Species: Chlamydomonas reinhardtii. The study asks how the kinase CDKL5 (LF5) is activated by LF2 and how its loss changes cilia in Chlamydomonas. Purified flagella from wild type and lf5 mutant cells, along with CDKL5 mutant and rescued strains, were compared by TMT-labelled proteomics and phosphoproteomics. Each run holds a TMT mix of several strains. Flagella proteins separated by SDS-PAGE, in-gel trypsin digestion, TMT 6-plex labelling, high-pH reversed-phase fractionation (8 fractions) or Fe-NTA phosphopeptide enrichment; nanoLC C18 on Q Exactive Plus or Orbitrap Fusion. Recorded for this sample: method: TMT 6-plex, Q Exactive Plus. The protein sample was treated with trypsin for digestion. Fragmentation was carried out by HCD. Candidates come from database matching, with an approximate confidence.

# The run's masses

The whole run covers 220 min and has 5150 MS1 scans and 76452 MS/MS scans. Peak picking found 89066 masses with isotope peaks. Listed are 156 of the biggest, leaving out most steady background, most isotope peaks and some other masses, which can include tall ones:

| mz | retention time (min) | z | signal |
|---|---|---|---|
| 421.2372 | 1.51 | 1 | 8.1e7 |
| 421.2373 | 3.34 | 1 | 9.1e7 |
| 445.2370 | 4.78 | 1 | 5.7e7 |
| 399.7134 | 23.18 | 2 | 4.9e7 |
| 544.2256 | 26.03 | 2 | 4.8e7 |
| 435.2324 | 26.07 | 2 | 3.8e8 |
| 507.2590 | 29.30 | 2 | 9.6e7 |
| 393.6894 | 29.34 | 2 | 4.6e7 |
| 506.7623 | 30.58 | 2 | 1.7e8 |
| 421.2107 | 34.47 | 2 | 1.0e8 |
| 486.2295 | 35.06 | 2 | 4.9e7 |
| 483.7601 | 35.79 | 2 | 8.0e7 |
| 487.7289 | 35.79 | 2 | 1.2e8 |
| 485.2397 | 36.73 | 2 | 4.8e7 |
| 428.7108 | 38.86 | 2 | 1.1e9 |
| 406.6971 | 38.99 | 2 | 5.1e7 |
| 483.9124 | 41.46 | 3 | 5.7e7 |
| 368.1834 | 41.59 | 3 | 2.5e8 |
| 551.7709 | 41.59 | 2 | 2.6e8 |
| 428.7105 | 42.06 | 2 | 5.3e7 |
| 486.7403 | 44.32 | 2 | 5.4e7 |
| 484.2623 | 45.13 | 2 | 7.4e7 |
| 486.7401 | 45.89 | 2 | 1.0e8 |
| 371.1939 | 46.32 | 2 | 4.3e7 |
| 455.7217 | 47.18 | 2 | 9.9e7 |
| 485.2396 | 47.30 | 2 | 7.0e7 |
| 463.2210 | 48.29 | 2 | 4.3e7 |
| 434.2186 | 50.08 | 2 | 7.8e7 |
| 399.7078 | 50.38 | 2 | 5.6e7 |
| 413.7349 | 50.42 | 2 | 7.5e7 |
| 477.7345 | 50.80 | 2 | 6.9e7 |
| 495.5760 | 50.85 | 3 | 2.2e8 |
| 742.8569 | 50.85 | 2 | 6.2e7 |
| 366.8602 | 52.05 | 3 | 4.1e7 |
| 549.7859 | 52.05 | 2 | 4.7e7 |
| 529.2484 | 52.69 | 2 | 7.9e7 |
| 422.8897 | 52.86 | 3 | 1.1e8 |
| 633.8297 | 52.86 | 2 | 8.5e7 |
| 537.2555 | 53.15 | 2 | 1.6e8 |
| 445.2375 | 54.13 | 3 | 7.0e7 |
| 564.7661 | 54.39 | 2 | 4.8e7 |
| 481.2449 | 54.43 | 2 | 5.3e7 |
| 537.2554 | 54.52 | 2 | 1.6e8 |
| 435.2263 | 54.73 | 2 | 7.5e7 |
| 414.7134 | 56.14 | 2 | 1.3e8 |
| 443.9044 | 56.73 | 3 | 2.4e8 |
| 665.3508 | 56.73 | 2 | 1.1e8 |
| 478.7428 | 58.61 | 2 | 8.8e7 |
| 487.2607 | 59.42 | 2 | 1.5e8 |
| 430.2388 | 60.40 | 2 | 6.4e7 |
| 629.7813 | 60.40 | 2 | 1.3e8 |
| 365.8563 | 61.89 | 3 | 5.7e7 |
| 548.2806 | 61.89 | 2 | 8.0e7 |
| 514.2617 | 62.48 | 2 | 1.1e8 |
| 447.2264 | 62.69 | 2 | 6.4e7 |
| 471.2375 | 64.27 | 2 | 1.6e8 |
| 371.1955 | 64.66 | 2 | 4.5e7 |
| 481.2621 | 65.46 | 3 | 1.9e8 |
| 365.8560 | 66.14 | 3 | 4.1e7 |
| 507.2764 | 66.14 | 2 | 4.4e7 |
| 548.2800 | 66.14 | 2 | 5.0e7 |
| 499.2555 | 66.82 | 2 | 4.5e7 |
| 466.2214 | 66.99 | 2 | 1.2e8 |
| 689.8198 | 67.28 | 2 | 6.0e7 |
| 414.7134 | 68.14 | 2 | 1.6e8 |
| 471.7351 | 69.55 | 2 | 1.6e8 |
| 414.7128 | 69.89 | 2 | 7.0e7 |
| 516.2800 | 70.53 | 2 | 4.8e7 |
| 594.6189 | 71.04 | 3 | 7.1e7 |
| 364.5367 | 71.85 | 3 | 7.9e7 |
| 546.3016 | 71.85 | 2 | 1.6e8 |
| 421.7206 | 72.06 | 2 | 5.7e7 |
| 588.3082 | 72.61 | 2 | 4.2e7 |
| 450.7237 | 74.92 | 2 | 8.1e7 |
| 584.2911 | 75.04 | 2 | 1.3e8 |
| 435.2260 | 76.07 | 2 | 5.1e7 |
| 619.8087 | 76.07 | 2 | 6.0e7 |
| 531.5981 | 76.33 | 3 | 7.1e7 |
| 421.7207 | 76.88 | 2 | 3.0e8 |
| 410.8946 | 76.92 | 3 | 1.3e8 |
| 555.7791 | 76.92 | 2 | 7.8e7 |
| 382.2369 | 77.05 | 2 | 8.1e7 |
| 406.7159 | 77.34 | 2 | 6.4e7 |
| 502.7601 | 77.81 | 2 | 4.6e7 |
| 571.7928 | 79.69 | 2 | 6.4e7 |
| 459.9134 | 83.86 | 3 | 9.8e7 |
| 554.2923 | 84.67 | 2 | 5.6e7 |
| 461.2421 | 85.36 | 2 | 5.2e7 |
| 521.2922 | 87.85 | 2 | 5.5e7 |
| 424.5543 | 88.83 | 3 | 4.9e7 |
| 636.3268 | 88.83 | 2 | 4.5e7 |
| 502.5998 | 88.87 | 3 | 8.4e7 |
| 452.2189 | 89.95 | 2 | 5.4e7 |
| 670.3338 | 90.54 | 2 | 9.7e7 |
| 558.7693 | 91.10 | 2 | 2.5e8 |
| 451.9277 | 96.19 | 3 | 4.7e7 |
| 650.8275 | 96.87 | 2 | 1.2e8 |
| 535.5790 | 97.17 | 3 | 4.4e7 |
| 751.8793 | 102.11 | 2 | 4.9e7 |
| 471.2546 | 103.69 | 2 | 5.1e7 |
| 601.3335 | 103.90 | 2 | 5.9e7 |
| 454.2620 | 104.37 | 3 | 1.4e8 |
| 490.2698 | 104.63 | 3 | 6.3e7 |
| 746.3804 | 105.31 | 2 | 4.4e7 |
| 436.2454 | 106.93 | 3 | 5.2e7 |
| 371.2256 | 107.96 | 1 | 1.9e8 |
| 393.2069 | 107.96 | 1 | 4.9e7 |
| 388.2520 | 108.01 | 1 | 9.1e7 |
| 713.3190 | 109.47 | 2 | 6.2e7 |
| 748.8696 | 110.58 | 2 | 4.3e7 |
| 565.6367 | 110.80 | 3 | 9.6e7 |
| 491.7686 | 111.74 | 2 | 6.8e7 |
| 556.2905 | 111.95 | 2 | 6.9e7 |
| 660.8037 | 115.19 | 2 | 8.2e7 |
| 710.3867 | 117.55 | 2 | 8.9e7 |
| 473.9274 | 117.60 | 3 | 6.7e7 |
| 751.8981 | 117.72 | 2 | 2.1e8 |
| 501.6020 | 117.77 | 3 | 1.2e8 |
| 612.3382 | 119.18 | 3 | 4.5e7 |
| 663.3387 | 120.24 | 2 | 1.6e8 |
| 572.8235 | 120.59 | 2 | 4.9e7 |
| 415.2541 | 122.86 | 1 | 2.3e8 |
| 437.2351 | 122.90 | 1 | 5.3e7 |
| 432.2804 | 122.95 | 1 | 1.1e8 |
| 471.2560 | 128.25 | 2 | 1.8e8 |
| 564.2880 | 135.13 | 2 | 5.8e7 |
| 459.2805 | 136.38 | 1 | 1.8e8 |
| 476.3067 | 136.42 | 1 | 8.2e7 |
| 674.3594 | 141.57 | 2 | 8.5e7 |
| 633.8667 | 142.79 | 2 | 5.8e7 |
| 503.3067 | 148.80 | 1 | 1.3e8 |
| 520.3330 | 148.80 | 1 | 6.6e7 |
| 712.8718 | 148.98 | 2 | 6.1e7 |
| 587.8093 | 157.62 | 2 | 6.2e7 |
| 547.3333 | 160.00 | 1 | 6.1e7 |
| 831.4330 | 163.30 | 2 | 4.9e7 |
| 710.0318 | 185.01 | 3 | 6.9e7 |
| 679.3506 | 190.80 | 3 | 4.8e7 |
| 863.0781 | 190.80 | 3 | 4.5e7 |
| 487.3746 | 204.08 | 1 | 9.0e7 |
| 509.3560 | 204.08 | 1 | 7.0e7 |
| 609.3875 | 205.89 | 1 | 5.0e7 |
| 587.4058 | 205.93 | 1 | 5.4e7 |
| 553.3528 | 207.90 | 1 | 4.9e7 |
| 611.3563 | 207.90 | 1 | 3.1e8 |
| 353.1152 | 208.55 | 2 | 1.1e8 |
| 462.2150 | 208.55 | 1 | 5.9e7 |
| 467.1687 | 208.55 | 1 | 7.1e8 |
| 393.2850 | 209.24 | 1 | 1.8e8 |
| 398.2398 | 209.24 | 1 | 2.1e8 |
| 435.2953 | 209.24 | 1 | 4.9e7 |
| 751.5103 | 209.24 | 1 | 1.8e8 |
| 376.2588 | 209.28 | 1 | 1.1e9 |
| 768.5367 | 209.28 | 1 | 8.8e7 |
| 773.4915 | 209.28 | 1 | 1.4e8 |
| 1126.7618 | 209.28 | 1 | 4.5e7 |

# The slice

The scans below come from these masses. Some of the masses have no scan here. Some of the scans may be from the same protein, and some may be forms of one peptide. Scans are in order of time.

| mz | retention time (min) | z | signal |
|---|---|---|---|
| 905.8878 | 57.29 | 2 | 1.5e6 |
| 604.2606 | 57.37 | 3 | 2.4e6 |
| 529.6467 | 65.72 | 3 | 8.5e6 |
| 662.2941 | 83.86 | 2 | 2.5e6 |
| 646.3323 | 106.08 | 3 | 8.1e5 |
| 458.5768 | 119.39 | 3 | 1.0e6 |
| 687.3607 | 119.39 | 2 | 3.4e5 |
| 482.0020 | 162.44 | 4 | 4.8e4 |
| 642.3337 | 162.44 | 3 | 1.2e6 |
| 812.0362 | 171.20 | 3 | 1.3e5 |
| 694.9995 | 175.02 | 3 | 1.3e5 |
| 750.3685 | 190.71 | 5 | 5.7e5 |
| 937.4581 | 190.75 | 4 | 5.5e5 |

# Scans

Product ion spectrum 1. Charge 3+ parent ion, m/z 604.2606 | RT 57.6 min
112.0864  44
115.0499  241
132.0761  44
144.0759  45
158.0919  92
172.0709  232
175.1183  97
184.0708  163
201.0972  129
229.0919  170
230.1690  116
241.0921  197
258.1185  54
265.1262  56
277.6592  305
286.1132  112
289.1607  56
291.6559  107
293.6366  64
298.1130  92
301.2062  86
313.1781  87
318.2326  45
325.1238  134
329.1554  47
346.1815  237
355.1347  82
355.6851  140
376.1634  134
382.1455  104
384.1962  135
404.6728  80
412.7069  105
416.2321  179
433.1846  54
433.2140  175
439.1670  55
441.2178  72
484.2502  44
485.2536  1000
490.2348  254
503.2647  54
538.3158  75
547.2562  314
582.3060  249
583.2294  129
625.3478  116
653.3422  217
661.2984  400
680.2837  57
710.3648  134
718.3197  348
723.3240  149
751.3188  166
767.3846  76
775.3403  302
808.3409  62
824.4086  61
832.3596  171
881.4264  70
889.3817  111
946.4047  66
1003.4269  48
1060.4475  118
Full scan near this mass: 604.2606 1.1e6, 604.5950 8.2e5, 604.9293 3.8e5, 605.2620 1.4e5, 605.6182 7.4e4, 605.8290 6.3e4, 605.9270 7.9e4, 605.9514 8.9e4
Peak annotations: 175.1183 [y1] | 289.1607 [y3] | 346.1815 [y4] | 433.2140 [y5] | 490.2348 [y6] | 547.2562 [y7] | 661.2984 [y9] | 718.3197 [y10] | 775.3403 [y11] | 832.3596 [y12] | 889.3817 [y13] | 946.4047 [y14] | 1003.4269 [y15] | 1060.4475 [y16] | 301.2062 [b1] | 416.2321 [b2] | 583.2294 [b3] | 680.2837 [b4] | 751.3188 [b5] | 808.3409 [b6] | 158.0919 [y1-NH3] | 329.1554 [y4-NH3] | 265.1262 [y7-H2O++] | 293.6366 [y8-H2O++] | 485.2536 [b3-H3PO4] | 582.3060 [b4-H3PO4] | 653.3422 [b5-H3PO4] | 710.3648 [b6-H3PO4] | 767.3846 [b7-H3PO4] | 824.4086 [b8-H3PO4] | 881.4264 [b9-H3PO4] | 723.3240 [a5] | 115.0499 [int GG] | 172.0709 [int GGG] | 229.0919 [int GGGG] | 112.0864 [immonium R-NH3] | 230.1690 [tag ion]
Leading candidate: [+229.1629]-ADS[+79.9663]PAGGGGGGGGGGGSGGGR (prob. 99%)

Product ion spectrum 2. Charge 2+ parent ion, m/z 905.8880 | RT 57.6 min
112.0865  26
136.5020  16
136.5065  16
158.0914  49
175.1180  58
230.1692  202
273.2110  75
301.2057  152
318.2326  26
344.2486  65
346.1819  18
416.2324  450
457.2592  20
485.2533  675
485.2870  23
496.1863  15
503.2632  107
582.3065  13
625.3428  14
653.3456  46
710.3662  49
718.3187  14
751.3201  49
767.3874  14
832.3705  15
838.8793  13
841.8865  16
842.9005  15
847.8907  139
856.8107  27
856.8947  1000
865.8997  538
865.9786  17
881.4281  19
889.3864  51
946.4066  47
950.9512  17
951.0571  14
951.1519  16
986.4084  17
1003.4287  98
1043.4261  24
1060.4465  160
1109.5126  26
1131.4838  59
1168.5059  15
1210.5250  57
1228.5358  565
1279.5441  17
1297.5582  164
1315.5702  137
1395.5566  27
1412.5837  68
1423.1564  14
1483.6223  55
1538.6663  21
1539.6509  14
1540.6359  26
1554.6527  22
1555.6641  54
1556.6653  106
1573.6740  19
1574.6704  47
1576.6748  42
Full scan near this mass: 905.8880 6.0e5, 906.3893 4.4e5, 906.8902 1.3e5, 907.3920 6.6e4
Same neutral mass as scan 1, at another charge and at about the same time. The peaks in common include scan 1's b5, y1, y4, y10, y13, y14, y15 and y16.
Peak annotations: 175.1180 [y1] | 346.1819 [y4] | 718.3187 [y10] | 889.3864 [y13] | 946.4066 [y14] | 1003.4287 [y15] | 1060.4465 [y16] | 1131.4838 [y17] | 1228.5358 [y18] | 301.2057 [b1] | 416.2324 [b2] | 751.3201 [b5] | 158.0914 [y1-NH3] | 986.4084 [y15-NH3] | 1043.4261 [y16-NH3] | 1210.5250 [y18-H2O] | 1297.5582 [y19-H3PO4] | 1412.5837 [y20-H3PO4] | 485.2533 [b3-H3PO4] | 582.3065 [b4-H3PO4] | 653.3456 [b5-H3PO4] | 710.3662 [b6-H3PO4] | 767.3874 [b7-H3PO4] | 881.4281 [b9-H3PO4] | 1109.5126 [b13-H3PO4] | 1538.6663 [b20-H3PO4] | 273.2110 [a1] | 856.8947 [prec-H3PO4++] | 112.0865 [immonium R-NH3] | 230.1692 [tag ion]
Leading candidate: [+229.1629]-ADS[+79.9663]PAGGGGGGGGGGGSGGGR (prob. 99%)

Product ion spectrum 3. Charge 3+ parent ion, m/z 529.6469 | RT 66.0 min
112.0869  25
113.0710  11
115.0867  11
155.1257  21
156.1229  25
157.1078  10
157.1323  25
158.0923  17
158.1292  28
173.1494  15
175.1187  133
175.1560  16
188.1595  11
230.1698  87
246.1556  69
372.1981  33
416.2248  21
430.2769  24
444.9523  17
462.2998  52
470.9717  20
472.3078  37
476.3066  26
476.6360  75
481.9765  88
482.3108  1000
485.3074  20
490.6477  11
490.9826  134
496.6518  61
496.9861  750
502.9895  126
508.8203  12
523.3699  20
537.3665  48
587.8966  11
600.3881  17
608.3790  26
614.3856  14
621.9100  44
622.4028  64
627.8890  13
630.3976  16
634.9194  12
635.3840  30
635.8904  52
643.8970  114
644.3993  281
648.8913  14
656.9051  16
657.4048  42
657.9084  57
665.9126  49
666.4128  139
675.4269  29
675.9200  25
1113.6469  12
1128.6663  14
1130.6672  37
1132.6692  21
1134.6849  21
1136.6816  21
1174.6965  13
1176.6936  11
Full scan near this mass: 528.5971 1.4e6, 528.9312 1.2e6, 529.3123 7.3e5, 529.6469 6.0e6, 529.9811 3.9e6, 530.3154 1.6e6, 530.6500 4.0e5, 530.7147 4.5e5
Peak annotations: 175.1187 [y1] | 246.1556 [y2] | 537.3665 [b3++] | 587.8966 [b4++] | 157.1078 [y1-H2O] | 158.0923 [y1-NH3] | 416.2248 [y4-H3PO4] | 622.4028 [b5-H3PO4++] | 657.9084 [b6-H3PO4++] | 496.9861 [prec-H3PO4+++] | 112.0869 [immonium R-NH3] | 230.1698 [tag ion]
Leading candidate: [+229.1629]-K[+229.1629]K[+229.1629]ETS[+79.9663]AR (prob. 35%); alternatively [+229.1629]-K[+229.1629]K[+229.1629]ET[+79.9663]SAR (prob. 30%)

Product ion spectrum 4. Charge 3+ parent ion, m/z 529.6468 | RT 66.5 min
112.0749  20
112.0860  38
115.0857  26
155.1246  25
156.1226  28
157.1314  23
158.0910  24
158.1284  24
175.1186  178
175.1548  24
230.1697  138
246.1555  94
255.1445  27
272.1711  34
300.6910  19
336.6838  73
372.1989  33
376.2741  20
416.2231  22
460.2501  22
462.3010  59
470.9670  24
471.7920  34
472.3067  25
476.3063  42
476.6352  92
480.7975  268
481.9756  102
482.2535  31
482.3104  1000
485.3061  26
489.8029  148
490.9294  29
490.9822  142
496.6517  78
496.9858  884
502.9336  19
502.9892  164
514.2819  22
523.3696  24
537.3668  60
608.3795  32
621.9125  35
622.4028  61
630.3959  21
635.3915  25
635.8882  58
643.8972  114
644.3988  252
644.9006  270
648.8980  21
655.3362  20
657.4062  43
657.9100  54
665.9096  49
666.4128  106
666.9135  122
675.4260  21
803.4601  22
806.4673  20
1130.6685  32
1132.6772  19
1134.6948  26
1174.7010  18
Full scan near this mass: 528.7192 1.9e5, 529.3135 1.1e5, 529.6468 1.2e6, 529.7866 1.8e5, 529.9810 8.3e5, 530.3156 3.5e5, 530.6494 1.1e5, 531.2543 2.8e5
Peak annotations: 175.1186 [y1] | 246.1555 [y2] | 537.3668 [b3++] | 158.0910 [y1-NH3] | 416.2231 [y4-H3PO4] | 622.4028 [b5-H3PO4++] | 657.9100 [b6-H3PO4++] | 496.9858 [prec-H3PO4+++] | 112.0860 [immonium R-NH3] | 230.1697 [tag ion]
Leading candidate: [+229.1629]-K[+229.1629]K[+229.1629]ET[+79.9663]SAR (prob. 25%); alternatively [+229.1629]-K[+229.1629]K[+229.1629]ETS[+79.9663]AR (prob. 10%)

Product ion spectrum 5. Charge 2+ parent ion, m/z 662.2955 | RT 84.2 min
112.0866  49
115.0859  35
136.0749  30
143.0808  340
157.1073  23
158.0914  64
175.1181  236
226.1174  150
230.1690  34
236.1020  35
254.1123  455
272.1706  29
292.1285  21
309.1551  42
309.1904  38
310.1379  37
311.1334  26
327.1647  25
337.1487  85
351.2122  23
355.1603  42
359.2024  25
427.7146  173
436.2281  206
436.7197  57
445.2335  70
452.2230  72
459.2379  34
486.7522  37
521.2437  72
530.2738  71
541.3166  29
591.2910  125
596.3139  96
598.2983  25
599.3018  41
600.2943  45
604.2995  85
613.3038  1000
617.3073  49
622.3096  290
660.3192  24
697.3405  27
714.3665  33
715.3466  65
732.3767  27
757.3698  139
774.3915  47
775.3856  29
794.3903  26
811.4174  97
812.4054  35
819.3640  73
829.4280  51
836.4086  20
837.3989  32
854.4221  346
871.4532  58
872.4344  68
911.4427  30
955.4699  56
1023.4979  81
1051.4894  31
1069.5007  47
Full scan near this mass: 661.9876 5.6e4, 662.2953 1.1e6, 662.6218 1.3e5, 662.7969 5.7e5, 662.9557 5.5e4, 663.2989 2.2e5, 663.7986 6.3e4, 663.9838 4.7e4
Peak annotations: none
Leading candidate: not identified

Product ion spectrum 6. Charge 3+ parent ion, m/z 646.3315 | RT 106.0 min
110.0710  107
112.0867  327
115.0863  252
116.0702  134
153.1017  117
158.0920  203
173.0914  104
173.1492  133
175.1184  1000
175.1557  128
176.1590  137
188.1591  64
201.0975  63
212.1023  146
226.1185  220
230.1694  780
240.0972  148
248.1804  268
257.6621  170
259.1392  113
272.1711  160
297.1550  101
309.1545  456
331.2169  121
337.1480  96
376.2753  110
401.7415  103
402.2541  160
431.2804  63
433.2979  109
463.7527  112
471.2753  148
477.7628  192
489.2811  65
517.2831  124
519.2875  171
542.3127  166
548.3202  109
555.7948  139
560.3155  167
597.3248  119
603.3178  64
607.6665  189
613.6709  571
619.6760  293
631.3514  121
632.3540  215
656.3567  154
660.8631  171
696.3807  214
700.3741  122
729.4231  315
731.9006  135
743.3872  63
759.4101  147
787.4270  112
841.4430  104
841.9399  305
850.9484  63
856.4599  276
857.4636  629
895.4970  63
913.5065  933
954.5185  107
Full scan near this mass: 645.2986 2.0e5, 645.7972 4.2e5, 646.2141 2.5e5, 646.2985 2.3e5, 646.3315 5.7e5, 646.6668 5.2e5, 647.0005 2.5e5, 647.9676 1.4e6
Peak annotations: 175.1184 [y1] | 519.2875 [y5] | 729.4231 [y7] | 913.5065 [y9] | 331.2169 [b1] | 402.2541 [b2] | 158.0920 [y1-NH3] | 259.1392 [y2-NH3] | 895.4970 [y9-H2O] | 471.2753 [b3-H3PO4] | 542.3127 [b4-H3PO4] | 656.3567 [b5-H3PO4] | 463.7527 [b7-H3PO4++] | 555.7948 [b9-H3PO4++] | 660.8631 [b11-H3PO4++] | 696.3807 [b12-H3PO4++] | 731.9006 [b13-H3PO4++] | 613.6709 [prec-H3PO4+++] | 112.0867 [immonium R-NH3] | 230.1694 [tag ion]
Leading candidate: [+229.1629]-TAS[+79.9663]ANNRPSPLAATTR (prob. 98%)

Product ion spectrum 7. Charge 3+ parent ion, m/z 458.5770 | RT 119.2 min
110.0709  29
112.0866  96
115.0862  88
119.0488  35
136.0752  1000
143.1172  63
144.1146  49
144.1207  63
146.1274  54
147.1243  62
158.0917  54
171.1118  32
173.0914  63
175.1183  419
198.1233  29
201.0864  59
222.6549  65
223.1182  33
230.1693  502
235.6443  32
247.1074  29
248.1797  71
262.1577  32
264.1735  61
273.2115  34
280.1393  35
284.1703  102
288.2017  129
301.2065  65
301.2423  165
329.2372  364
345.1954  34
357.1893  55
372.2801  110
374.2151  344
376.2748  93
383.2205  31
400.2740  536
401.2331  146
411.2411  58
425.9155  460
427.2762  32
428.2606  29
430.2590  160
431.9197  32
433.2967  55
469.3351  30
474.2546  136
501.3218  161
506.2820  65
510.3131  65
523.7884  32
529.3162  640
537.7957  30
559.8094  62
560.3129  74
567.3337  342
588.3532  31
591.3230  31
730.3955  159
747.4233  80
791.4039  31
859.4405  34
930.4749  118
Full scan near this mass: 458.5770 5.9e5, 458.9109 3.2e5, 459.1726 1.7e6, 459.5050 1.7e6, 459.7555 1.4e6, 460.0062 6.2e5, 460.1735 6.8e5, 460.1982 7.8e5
Peak annotations: 175.1183 [y1] | 288.2017 [y2] | 222.6549 [y3++] | 329.2372 [b1] | 400.2740 [b2] | 529.3162 [b3] | 158.0917 [y1-NH3] | 427.2762 [y3-NH3] | 264.1735 [y4-H3PO4++] | 747.4233 [y6-H3PO4] | 374.2151 [y6-H3PO4++] | 474.2546 [y8-H3PO4++] | 301.2423 [a1] | 372.2801 [a2] | 501.3218 [a3] | 425.9155 [prec-H3PO4+++] | 173.0914 [int AE-CO] | 201.0864 [int AE] | 112.0866 [immonium R-NH3] | 136.0752 [immonium Y] | 230.1693 [tag ion]
Leading candidate: [+229.1629]-VAEYGT[+79.9663]RLR (prob. 99%)

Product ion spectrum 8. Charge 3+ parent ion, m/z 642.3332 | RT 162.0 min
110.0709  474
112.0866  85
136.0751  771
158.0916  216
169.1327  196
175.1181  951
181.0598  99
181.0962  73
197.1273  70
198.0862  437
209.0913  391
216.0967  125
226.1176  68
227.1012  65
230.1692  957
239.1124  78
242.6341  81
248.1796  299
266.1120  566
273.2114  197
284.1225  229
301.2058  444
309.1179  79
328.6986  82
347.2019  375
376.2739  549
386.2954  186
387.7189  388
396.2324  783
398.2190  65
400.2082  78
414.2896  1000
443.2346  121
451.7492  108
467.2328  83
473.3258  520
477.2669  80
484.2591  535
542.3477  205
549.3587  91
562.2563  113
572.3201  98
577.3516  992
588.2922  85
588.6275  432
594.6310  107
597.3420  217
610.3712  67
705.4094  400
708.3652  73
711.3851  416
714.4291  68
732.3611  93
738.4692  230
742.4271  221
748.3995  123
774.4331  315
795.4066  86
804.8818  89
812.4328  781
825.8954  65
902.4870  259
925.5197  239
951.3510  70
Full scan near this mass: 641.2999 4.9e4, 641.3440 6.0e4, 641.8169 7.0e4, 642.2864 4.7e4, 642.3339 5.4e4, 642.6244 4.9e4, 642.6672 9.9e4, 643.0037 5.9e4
Peak annotations: 175.1181 [y1] | 347.2019 [y3] | 484.2591 [y4] | 242.6341 [y4++] | 597.3420 [y5] | 711.3851 [y6] | 812.4328 [y7] | 925.5197 [y8] | 301.2058 [b1] | 414.2896 [b2] | 577.3516 [b3] | 705.4094 [b4] | 158.0916 [y1-NH3] | 467.2328 [y4-NH3] | 795.4066 [y7-NH3] | 774.4331 [b5-H3PO4] | 902.4870 [b6-H3PO4] | 273.2114 [a1] | 386.2954 [a2] | 549.3587 [a3] | 198.0862 [int TN-H2O] | 216.0967 [int TN] | 239.1124 [int HT] | 110.0709 [immonium H] | 112.0866 [immonium R-NH3] | 136.0751 [immonium Y] | 230.1692 [tag ion]
Leading candidate: [+229.1629]-ALYQS[+79.9663]QLTNIHTAR (prob. 99%)

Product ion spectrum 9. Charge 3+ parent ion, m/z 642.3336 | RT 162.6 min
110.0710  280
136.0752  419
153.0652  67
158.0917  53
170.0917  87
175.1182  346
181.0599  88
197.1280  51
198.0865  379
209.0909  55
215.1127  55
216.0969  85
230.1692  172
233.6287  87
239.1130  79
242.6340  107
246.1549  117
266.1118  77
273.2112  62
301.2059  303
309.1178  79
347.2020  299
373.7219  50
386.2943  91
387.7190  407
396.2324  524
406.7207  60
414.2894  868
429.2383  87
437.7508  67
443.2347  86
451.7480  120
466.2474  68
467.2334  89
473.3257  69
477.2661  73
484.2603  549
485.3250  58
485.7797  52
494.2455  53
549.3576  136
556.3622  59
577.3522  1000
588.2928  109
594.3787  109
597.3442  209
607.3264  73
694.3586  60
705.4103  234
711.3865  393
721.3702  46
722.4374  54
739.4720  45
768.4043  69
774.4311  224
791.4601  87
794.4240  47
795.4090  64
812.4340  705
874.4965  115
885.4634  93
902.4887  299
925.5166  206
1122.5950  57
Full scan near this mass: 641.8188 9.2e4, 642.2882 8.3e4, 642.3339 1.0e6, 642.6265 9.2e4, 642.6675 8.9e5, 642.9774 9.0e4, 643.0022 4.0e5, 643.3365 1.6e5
The same precursor as scan 8. The peaks in common include scan 8's y1, y3, y4, y4++, y5, y6, y7 and y8.
Peak annotations: 175.1182 [y1] | 246.1549 [y2] | 347.2020 [y3] | 484.2603 [y4] | 242.6340 [y4++] | 597.3442 [y5] | 711.3865 [y6] | 812.4340 [y7] | 406.7207 [y7++] | 925.5166 [y8] | 301.2059 [b1] | 414.2894 [b2] | 577.3522 [b3] | 705.4103 [b4] | 158.0917 [y1-NH3] | 466.2474 [y4-H2O] | 467.2334 [y4-NH3] | 233.6287 [y4-H2O++] | 694.3586 [y6-NH3] | 794.4240 [y7-H2O] | 795.4090 [y7-NH3] | 1122.5950 [y10-H3PO4] | 774.4311 [b5-H3PO4] | 902.4887 [b6-H3PO4] | 273.2112 [a1] | 386.2943 [a2] | 549.3576 [a3] | 198.0865 [int TN-H2O] | 216.0969 [int TN] | 239.1130 [int HT] | 110.0710 [immonium H] | 136.0752 [immonium Y] | 230.1692 [tag ion]
Leading candidate: [+229.1629]-ALYQS[+79.9663]QLTNIHTAR (prob. 99%)

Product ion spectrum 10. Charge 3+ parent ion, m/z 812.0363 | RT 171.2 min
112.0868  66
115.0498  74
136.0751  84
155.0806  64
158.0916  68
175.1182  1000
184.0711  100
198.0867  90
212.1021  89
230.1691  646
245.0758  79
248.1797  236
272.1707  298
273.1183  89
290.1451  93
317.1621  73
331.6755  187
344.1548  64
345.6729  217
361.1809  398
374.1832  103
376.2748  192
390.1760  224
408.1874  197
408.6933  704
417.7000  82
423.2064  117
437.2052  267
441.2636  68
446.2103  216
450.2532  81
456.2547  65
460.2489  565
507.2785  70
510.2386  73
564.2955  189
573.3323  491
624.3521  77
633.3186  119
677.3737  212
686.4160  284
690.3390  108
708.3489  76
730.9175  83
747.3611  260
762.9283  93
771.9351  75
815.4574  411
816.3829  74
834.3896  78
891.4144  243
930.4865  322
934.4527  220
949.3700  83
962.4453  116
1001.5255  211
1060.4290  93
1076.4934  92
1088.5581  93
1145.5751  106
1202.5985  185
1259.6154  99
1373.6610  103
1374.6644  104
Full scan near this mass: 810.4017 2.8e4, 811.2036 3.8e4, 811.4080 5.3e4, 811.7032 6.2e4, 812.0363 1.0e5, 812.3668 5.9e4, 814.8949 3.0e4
Peak annotations: 175.1182 [y1] | 290.1451 [y2] | 361.1809 [y3] | 460.2489 [y4] | 573.3323 [y5] | 686.4160 [y6] | 815.4574 [y7] | 930.4865 [y8] | 1001.5255 [y9] | 1088.5581 [y10] | 1145.5751 [y11] | 1202.5985 [y12] | 1259.6154 [y13] | 1373.6610 [y15] | 450.2532 [b2] | 507.2785 [b3] | 564.2955 [b4] | 1060.4290 [b10] | 158.0916 [y1-NH3] | 273.1183 [y2-NH3] | 344.1548 [y3-NH3] | 633.3186 [b5-H3PO4] | 690.3390 [b6-H3PO4] | 747.3611 [b7-H3PO4] | 834.3896 [b8-H3PO4] | 891.4144 [b9-H3PO4] | 962.4453 [b10-H3PO4] | 1076.4934 [b12-H3PO4] | 115.0498 [int GG] | 245.0758 [int DE] | 112.0868 [immonium R-NH3] | 136.0751 [immonium Y] | 230.1691 [tag ion] | 1374.6644 [y15 isotope]
Leading candidate: [+229.1629]-YGGGS[+79.9663]GGSGAGGGGGSADEIIVADR selected as M+1 (prob. 98%)

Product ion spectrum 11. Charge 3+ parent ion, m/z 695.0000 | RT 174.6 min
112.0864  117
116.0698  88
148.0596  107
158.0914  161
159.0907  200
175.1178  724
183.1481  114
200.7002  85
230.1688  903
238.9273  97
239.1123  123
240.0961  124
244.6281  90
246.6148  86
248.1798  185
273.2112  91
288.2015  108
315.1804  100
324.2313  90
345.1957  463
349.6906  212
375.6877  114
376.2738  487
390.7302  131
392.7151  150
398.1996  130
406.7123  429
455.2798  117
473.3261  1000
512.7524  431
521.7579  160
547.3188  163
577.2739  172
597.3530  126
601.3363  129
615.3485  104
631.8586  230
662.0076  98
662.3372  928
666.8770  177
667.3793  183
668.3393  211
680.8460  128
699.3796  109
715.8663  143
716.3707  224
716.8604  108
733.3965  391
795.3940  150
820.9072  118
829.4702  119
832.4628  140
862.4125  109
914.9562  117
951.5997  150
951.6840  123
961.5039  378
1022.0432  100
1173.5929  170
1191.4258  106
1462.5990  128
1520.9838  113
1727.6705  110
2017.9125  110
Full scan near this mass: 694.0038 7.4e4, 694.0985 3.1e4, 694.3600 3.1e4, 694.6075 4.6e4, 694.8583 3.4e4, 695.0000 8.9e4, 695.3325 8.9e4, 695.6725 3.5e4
Peak annotations: 175.1178 [y1] | 288.2015 [y2] | 547.3188 [y5] | 733.3965 [y6] | 832.4628 [y7] | 961.5039 [y8] | 1173.5929 [y10] | 345.1957 [b1] | 315.1804 [b4++] | 158.0914 [y1-NH3] | 716.3707 [y6-NH3] | 820.9072 [y15-H3PO4++] | 349.6906 [b5-H3PO4++] | 406.7123 [b6-H3PO4++] | 512.7524 [b8-H3PO4++] | 577.2739 [b9-H3PO4++] | 662.3372 [prec-H3PO4+++] | 112.0864 [immonium R-NH3] | 159.0907 [immonium W] | 230.1688 [tag ion]
Leading candidate: [+229.1629]-DARGS[+79.9663]NPDEVWTASLR (prob. 99%)

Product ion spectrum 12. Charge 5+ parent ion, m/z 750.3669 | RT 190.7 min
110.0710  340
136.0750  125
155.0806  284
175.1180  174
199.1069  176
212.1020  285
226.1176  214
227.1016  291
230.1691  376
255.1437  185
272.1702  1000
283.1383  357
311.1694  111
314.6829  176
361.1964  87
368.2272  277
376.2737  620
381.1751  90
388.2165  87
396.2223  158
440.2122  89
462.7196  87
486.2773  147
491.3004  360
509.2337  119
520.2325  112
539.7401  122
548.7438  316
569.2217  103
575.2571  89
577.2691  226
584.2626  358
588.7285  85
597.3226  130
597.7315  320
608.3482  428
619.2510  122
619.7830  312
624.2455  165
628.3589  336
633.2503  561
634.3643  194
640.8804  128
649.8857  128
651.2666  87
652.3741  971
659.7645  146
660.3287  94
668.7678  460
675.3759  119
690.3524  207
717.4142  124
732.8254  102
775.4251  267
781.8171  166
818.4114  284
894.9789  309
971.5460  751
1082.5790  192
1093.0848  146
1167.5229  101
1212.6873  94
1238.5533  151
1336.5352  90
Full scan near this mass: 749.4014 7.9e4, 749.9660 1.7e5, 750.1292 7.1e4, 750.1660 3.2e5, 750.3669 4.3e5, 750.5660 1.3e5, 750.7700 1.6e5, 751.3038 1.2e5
Peak annotations: 376.2737 [y1] | 491.3004 [y2] | 628.3589 [y3] | 314.6829 [y3++] | 775.4251 [y4] | 388.2165 [y4++] | 971.5460 [y6] | 486.2773 [y6++] | 1212.6873 [y8] | 675.3759 [y9++] | 894.9789 [y13++] | 569.2217 [b9++] | 597.7315 [b10++] | 633.2503 [b11++] | 1336.5352 [b12] | 668.7678 [b12++] | 781.8171 [b14++] | 1082.5790 [y7-NH3] | 651.2666 [b5-H2O] | 462.7196 [b8-H3PO4++] | 520.2325 [b9-H3PO4++] | 548.7438 [b10-H3PO4++] | 588.7285 [b10-H2O++] | 1167.5229 [b11-H3PO4] | 584.2626 [b11-H3PO4++] | 624.2455 [b11-H2O++] | 1238.5533 [b12-H3PO4] | 619.7830 [b12-H3PO4++] | 659.7645 [b12-H2O++] | 732.8254 [b14-H3PO4++] | 155.0806 [int PG] | 199.1069 [int PE-CO] | 212.1020 [int PN] | 226.1176 [int QP] | 227.1016 [int PE] | 283.1383 [int PGAG] | 311.1694 [int PNV] | 381.1751 [int PEPG] | 396.2223 [int PGAGL] | 440.2122 [int PNVE] | 509.2337 [int PEPGAG] | 577.2691 [int PNVEH] | 690.3524 [int PNVEHL] | 110.0710 [immonium H] | 230.1691 [tag ion]
Leading candidate: [+229.1629]-GGS[+79.9663]ASHTDDGAAPEPGAGLPNVEHLQPVFHDK[+229.1629] selected as M+2 (prob. 70%); alternatively [+229.1629]-GGSAS[+79.9663]HTDDGAAPEPGAGLPNVEHLQPVFHDK[+229.1629] selected as M+2 (prob. 15%)

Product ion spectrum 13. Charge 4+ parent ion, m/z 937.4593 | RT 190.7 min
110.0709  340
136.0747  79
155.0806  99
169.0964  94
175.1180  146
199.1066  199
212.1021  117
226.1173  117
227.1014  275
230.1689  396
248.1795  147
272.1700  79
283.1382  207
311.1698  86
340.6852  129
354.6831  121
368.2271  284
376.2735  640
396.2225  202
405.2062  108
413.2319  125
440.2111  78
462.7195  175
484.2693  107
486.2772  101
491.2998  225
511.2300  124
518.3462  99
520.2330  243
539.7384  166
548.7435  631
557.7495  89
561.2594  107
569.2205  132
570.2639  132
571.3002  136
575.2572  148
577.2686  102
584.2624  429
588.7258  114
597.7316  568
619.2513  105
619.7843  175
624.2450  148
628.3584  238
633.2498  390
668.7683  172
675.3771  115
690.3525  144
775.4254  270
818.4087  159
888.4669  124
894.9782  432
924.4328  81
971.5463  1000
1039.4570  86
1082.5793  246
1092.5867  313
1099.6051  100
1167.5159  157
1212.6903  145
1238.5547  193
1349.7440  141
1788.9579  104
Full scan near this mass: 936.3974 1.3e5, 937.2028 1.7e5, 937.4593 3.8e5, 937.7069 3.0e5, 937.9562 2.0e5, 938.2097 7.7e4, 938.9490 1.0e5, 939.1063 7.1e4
Peak annotations: 376.2735 [y1] | 491.2998 [y2] | 628.3584 [y3] | 775.4254 [y4] | 971.5463 [y6] | 486.2772 [y6++] | 1099.6051 [y7] | 1212.6903 [y8] | 1349.7440 [y9] | 675.3771 [y9++] | 1788.9579 [y13] | 894.9782 [y13++] | 1092.5867 [y18++] | 569.2205 [b9++] | 597.7316 [b10++] | 633.2498 [b11++] | 668.7683 [b12++] | 1082.5793 [y7-NH3] | 413.2319 [b3-H3PO4] | 484.2693 [b4-H3PO4] | 571.3002 [b5-H3PO4] | 354.6831 [b6-H3PO4++] | 405.2062 [b7-H3PO4++] | 924.4328 [b8-H3PO4] | 462.7195 [b8-H3PO4++] | 1039.4570 [b9-H3PO4] | 520.2330 [b9-H3PO4++] | 548.7435 [b10-H3PO4++] | 588.7258 [b10-H2O++] | 1167.5159 [b11-H3PO4] | 584.2624 [b11-H3PO4++] | 624.2450 [b11-H2O++] | 1238.5547 [b12-H3PO4] | 619.7843 [b12-H3PO4++] | 155.0806 [int PG] | 169.0964 [int AP] | 199.1066 [int PE-CO] | 212.1021 [int PN] | 226.1173 [int QP] | 227.1014 [int PE] | 283.1382 [int PGAG] | 311.1698 [int PNV] | 396.2225 [int PGAGL] | 440.2111 [int PNVE] | 577.2686 [int PNVEH] | 690.3525 [int PNVEHL] | 110.0709 [immonium H] | 230.1689 [tag ion]
Leading candidate: [+229.1629]-GGS[+79.9663]ASHTDDGAAPEPGAGLPNVEHLQPVFHDK[+229.1629] selected as M+1 (prob. 95%); alternatively [+229.1629]-GGSAS[+79.9663]HTDDGAAPEPGAGLPNVEHLQPVFHDK[+229.1629] selected as M+1 (prob. 5%)

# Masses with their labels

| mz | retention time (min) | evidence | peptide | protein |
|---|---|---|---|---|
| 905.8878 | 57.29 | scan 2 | [+229.1629]-ADS[+79.9663]PAGGGGGGGGGGGSGGGR | Kinesin motor domain-containing protein (A0A2K3CNE1) |
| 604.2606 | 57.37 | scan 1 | [+229.1629]-ADS[+79.9663]PAGGGGGGGGGGGSGGGR | Kinesin motor domain-containing protein (A0A2K3CNE1) |
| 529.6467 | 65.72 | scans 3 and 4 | [+229.1629]-K[+229.1629]K[+229.1629]ETS[+79.9663]AR (only a guess) | Uncharacterized protein (A0A2K3DUG8), if the peptide is right |
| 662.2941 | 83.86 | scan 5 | unlabelled | - |
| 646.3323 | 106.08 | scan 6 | [+229.1629]-TAS[+79.9663]ANNRPSPLAATTR | Kinesin motor domain-containing protein (A0A2K3CNE1) |
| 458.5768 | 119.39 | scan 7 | [+229.1629]-VAEYGT[+79.9663]RLR | Uncharacterized protein (A0A2K3DUG8) |
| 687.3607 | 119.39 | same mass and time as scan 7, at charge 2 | [+229.1629]-VAEYGT[+79.9663]RLR | Uncharacterized protein (A0A2K3DUG8) |
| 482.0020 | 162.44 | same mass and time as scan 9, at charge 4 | [+229.1629]-ALYQS[+79.9663]QLTNIHTAR | Uncharacterized protein (A0A2K3DUG8) |
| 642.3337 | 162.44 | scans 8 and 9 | [+229.1629]-ALYQS[+79.9663]QLTNIHTAR | Uncharacterized protein (A0A2K3DUG8) |
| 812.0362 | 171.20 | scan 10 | [+229.1629]-YGGGS[+79.9663]GGSGAGGGGGSADEIIVADR selected as M+1 | Kinesin motor domain-containing protein (A0A2K3CNE1) |
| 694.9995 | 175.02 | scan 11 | [+229.1629]-DARGS[+79.9663]NPDEVWTASLR | Uncharacterized protein (A0A2K3DUG8) |
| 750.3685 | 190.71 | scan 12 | [+229.1629]-GGS[+79.9663]ASHTDDGAAPEPGAGLPNVEHLQPVFHDK[+229.1629] selected as M+2 (site uncertain) | Uncharacterized protein (A0A2K3DUG8) |
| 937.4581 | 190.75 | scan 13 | [+229.1629]-GGS[+79.9663]ASHTDDGAAPEPGAGLPNVEHLQPVFHDK[+229.1629] selected as M+1 (site uncertain) | Uncharacterized protein (A0A2K3DUG8) |

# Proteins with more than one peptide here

- Scans 1, 2, 6 and 10: 3 peptides of Kinesin motor domain-containing protein (CHLRE_19g750197v5, A0A2K3CNE1). These scans cover residues 68-83, 791-811 and 1053-1077 of its 1154 residues.
- Scans 7, 8, 9, 11, 12 and 13: 4 peptides of Uncharacterized protein (CHLRE_04g224250v5, A0A2K3DUG8). These scans cover residues 86-99, 197-212, 323-331 and 827-858 of its 976 residues. Scans 3 and 4 may belong here too.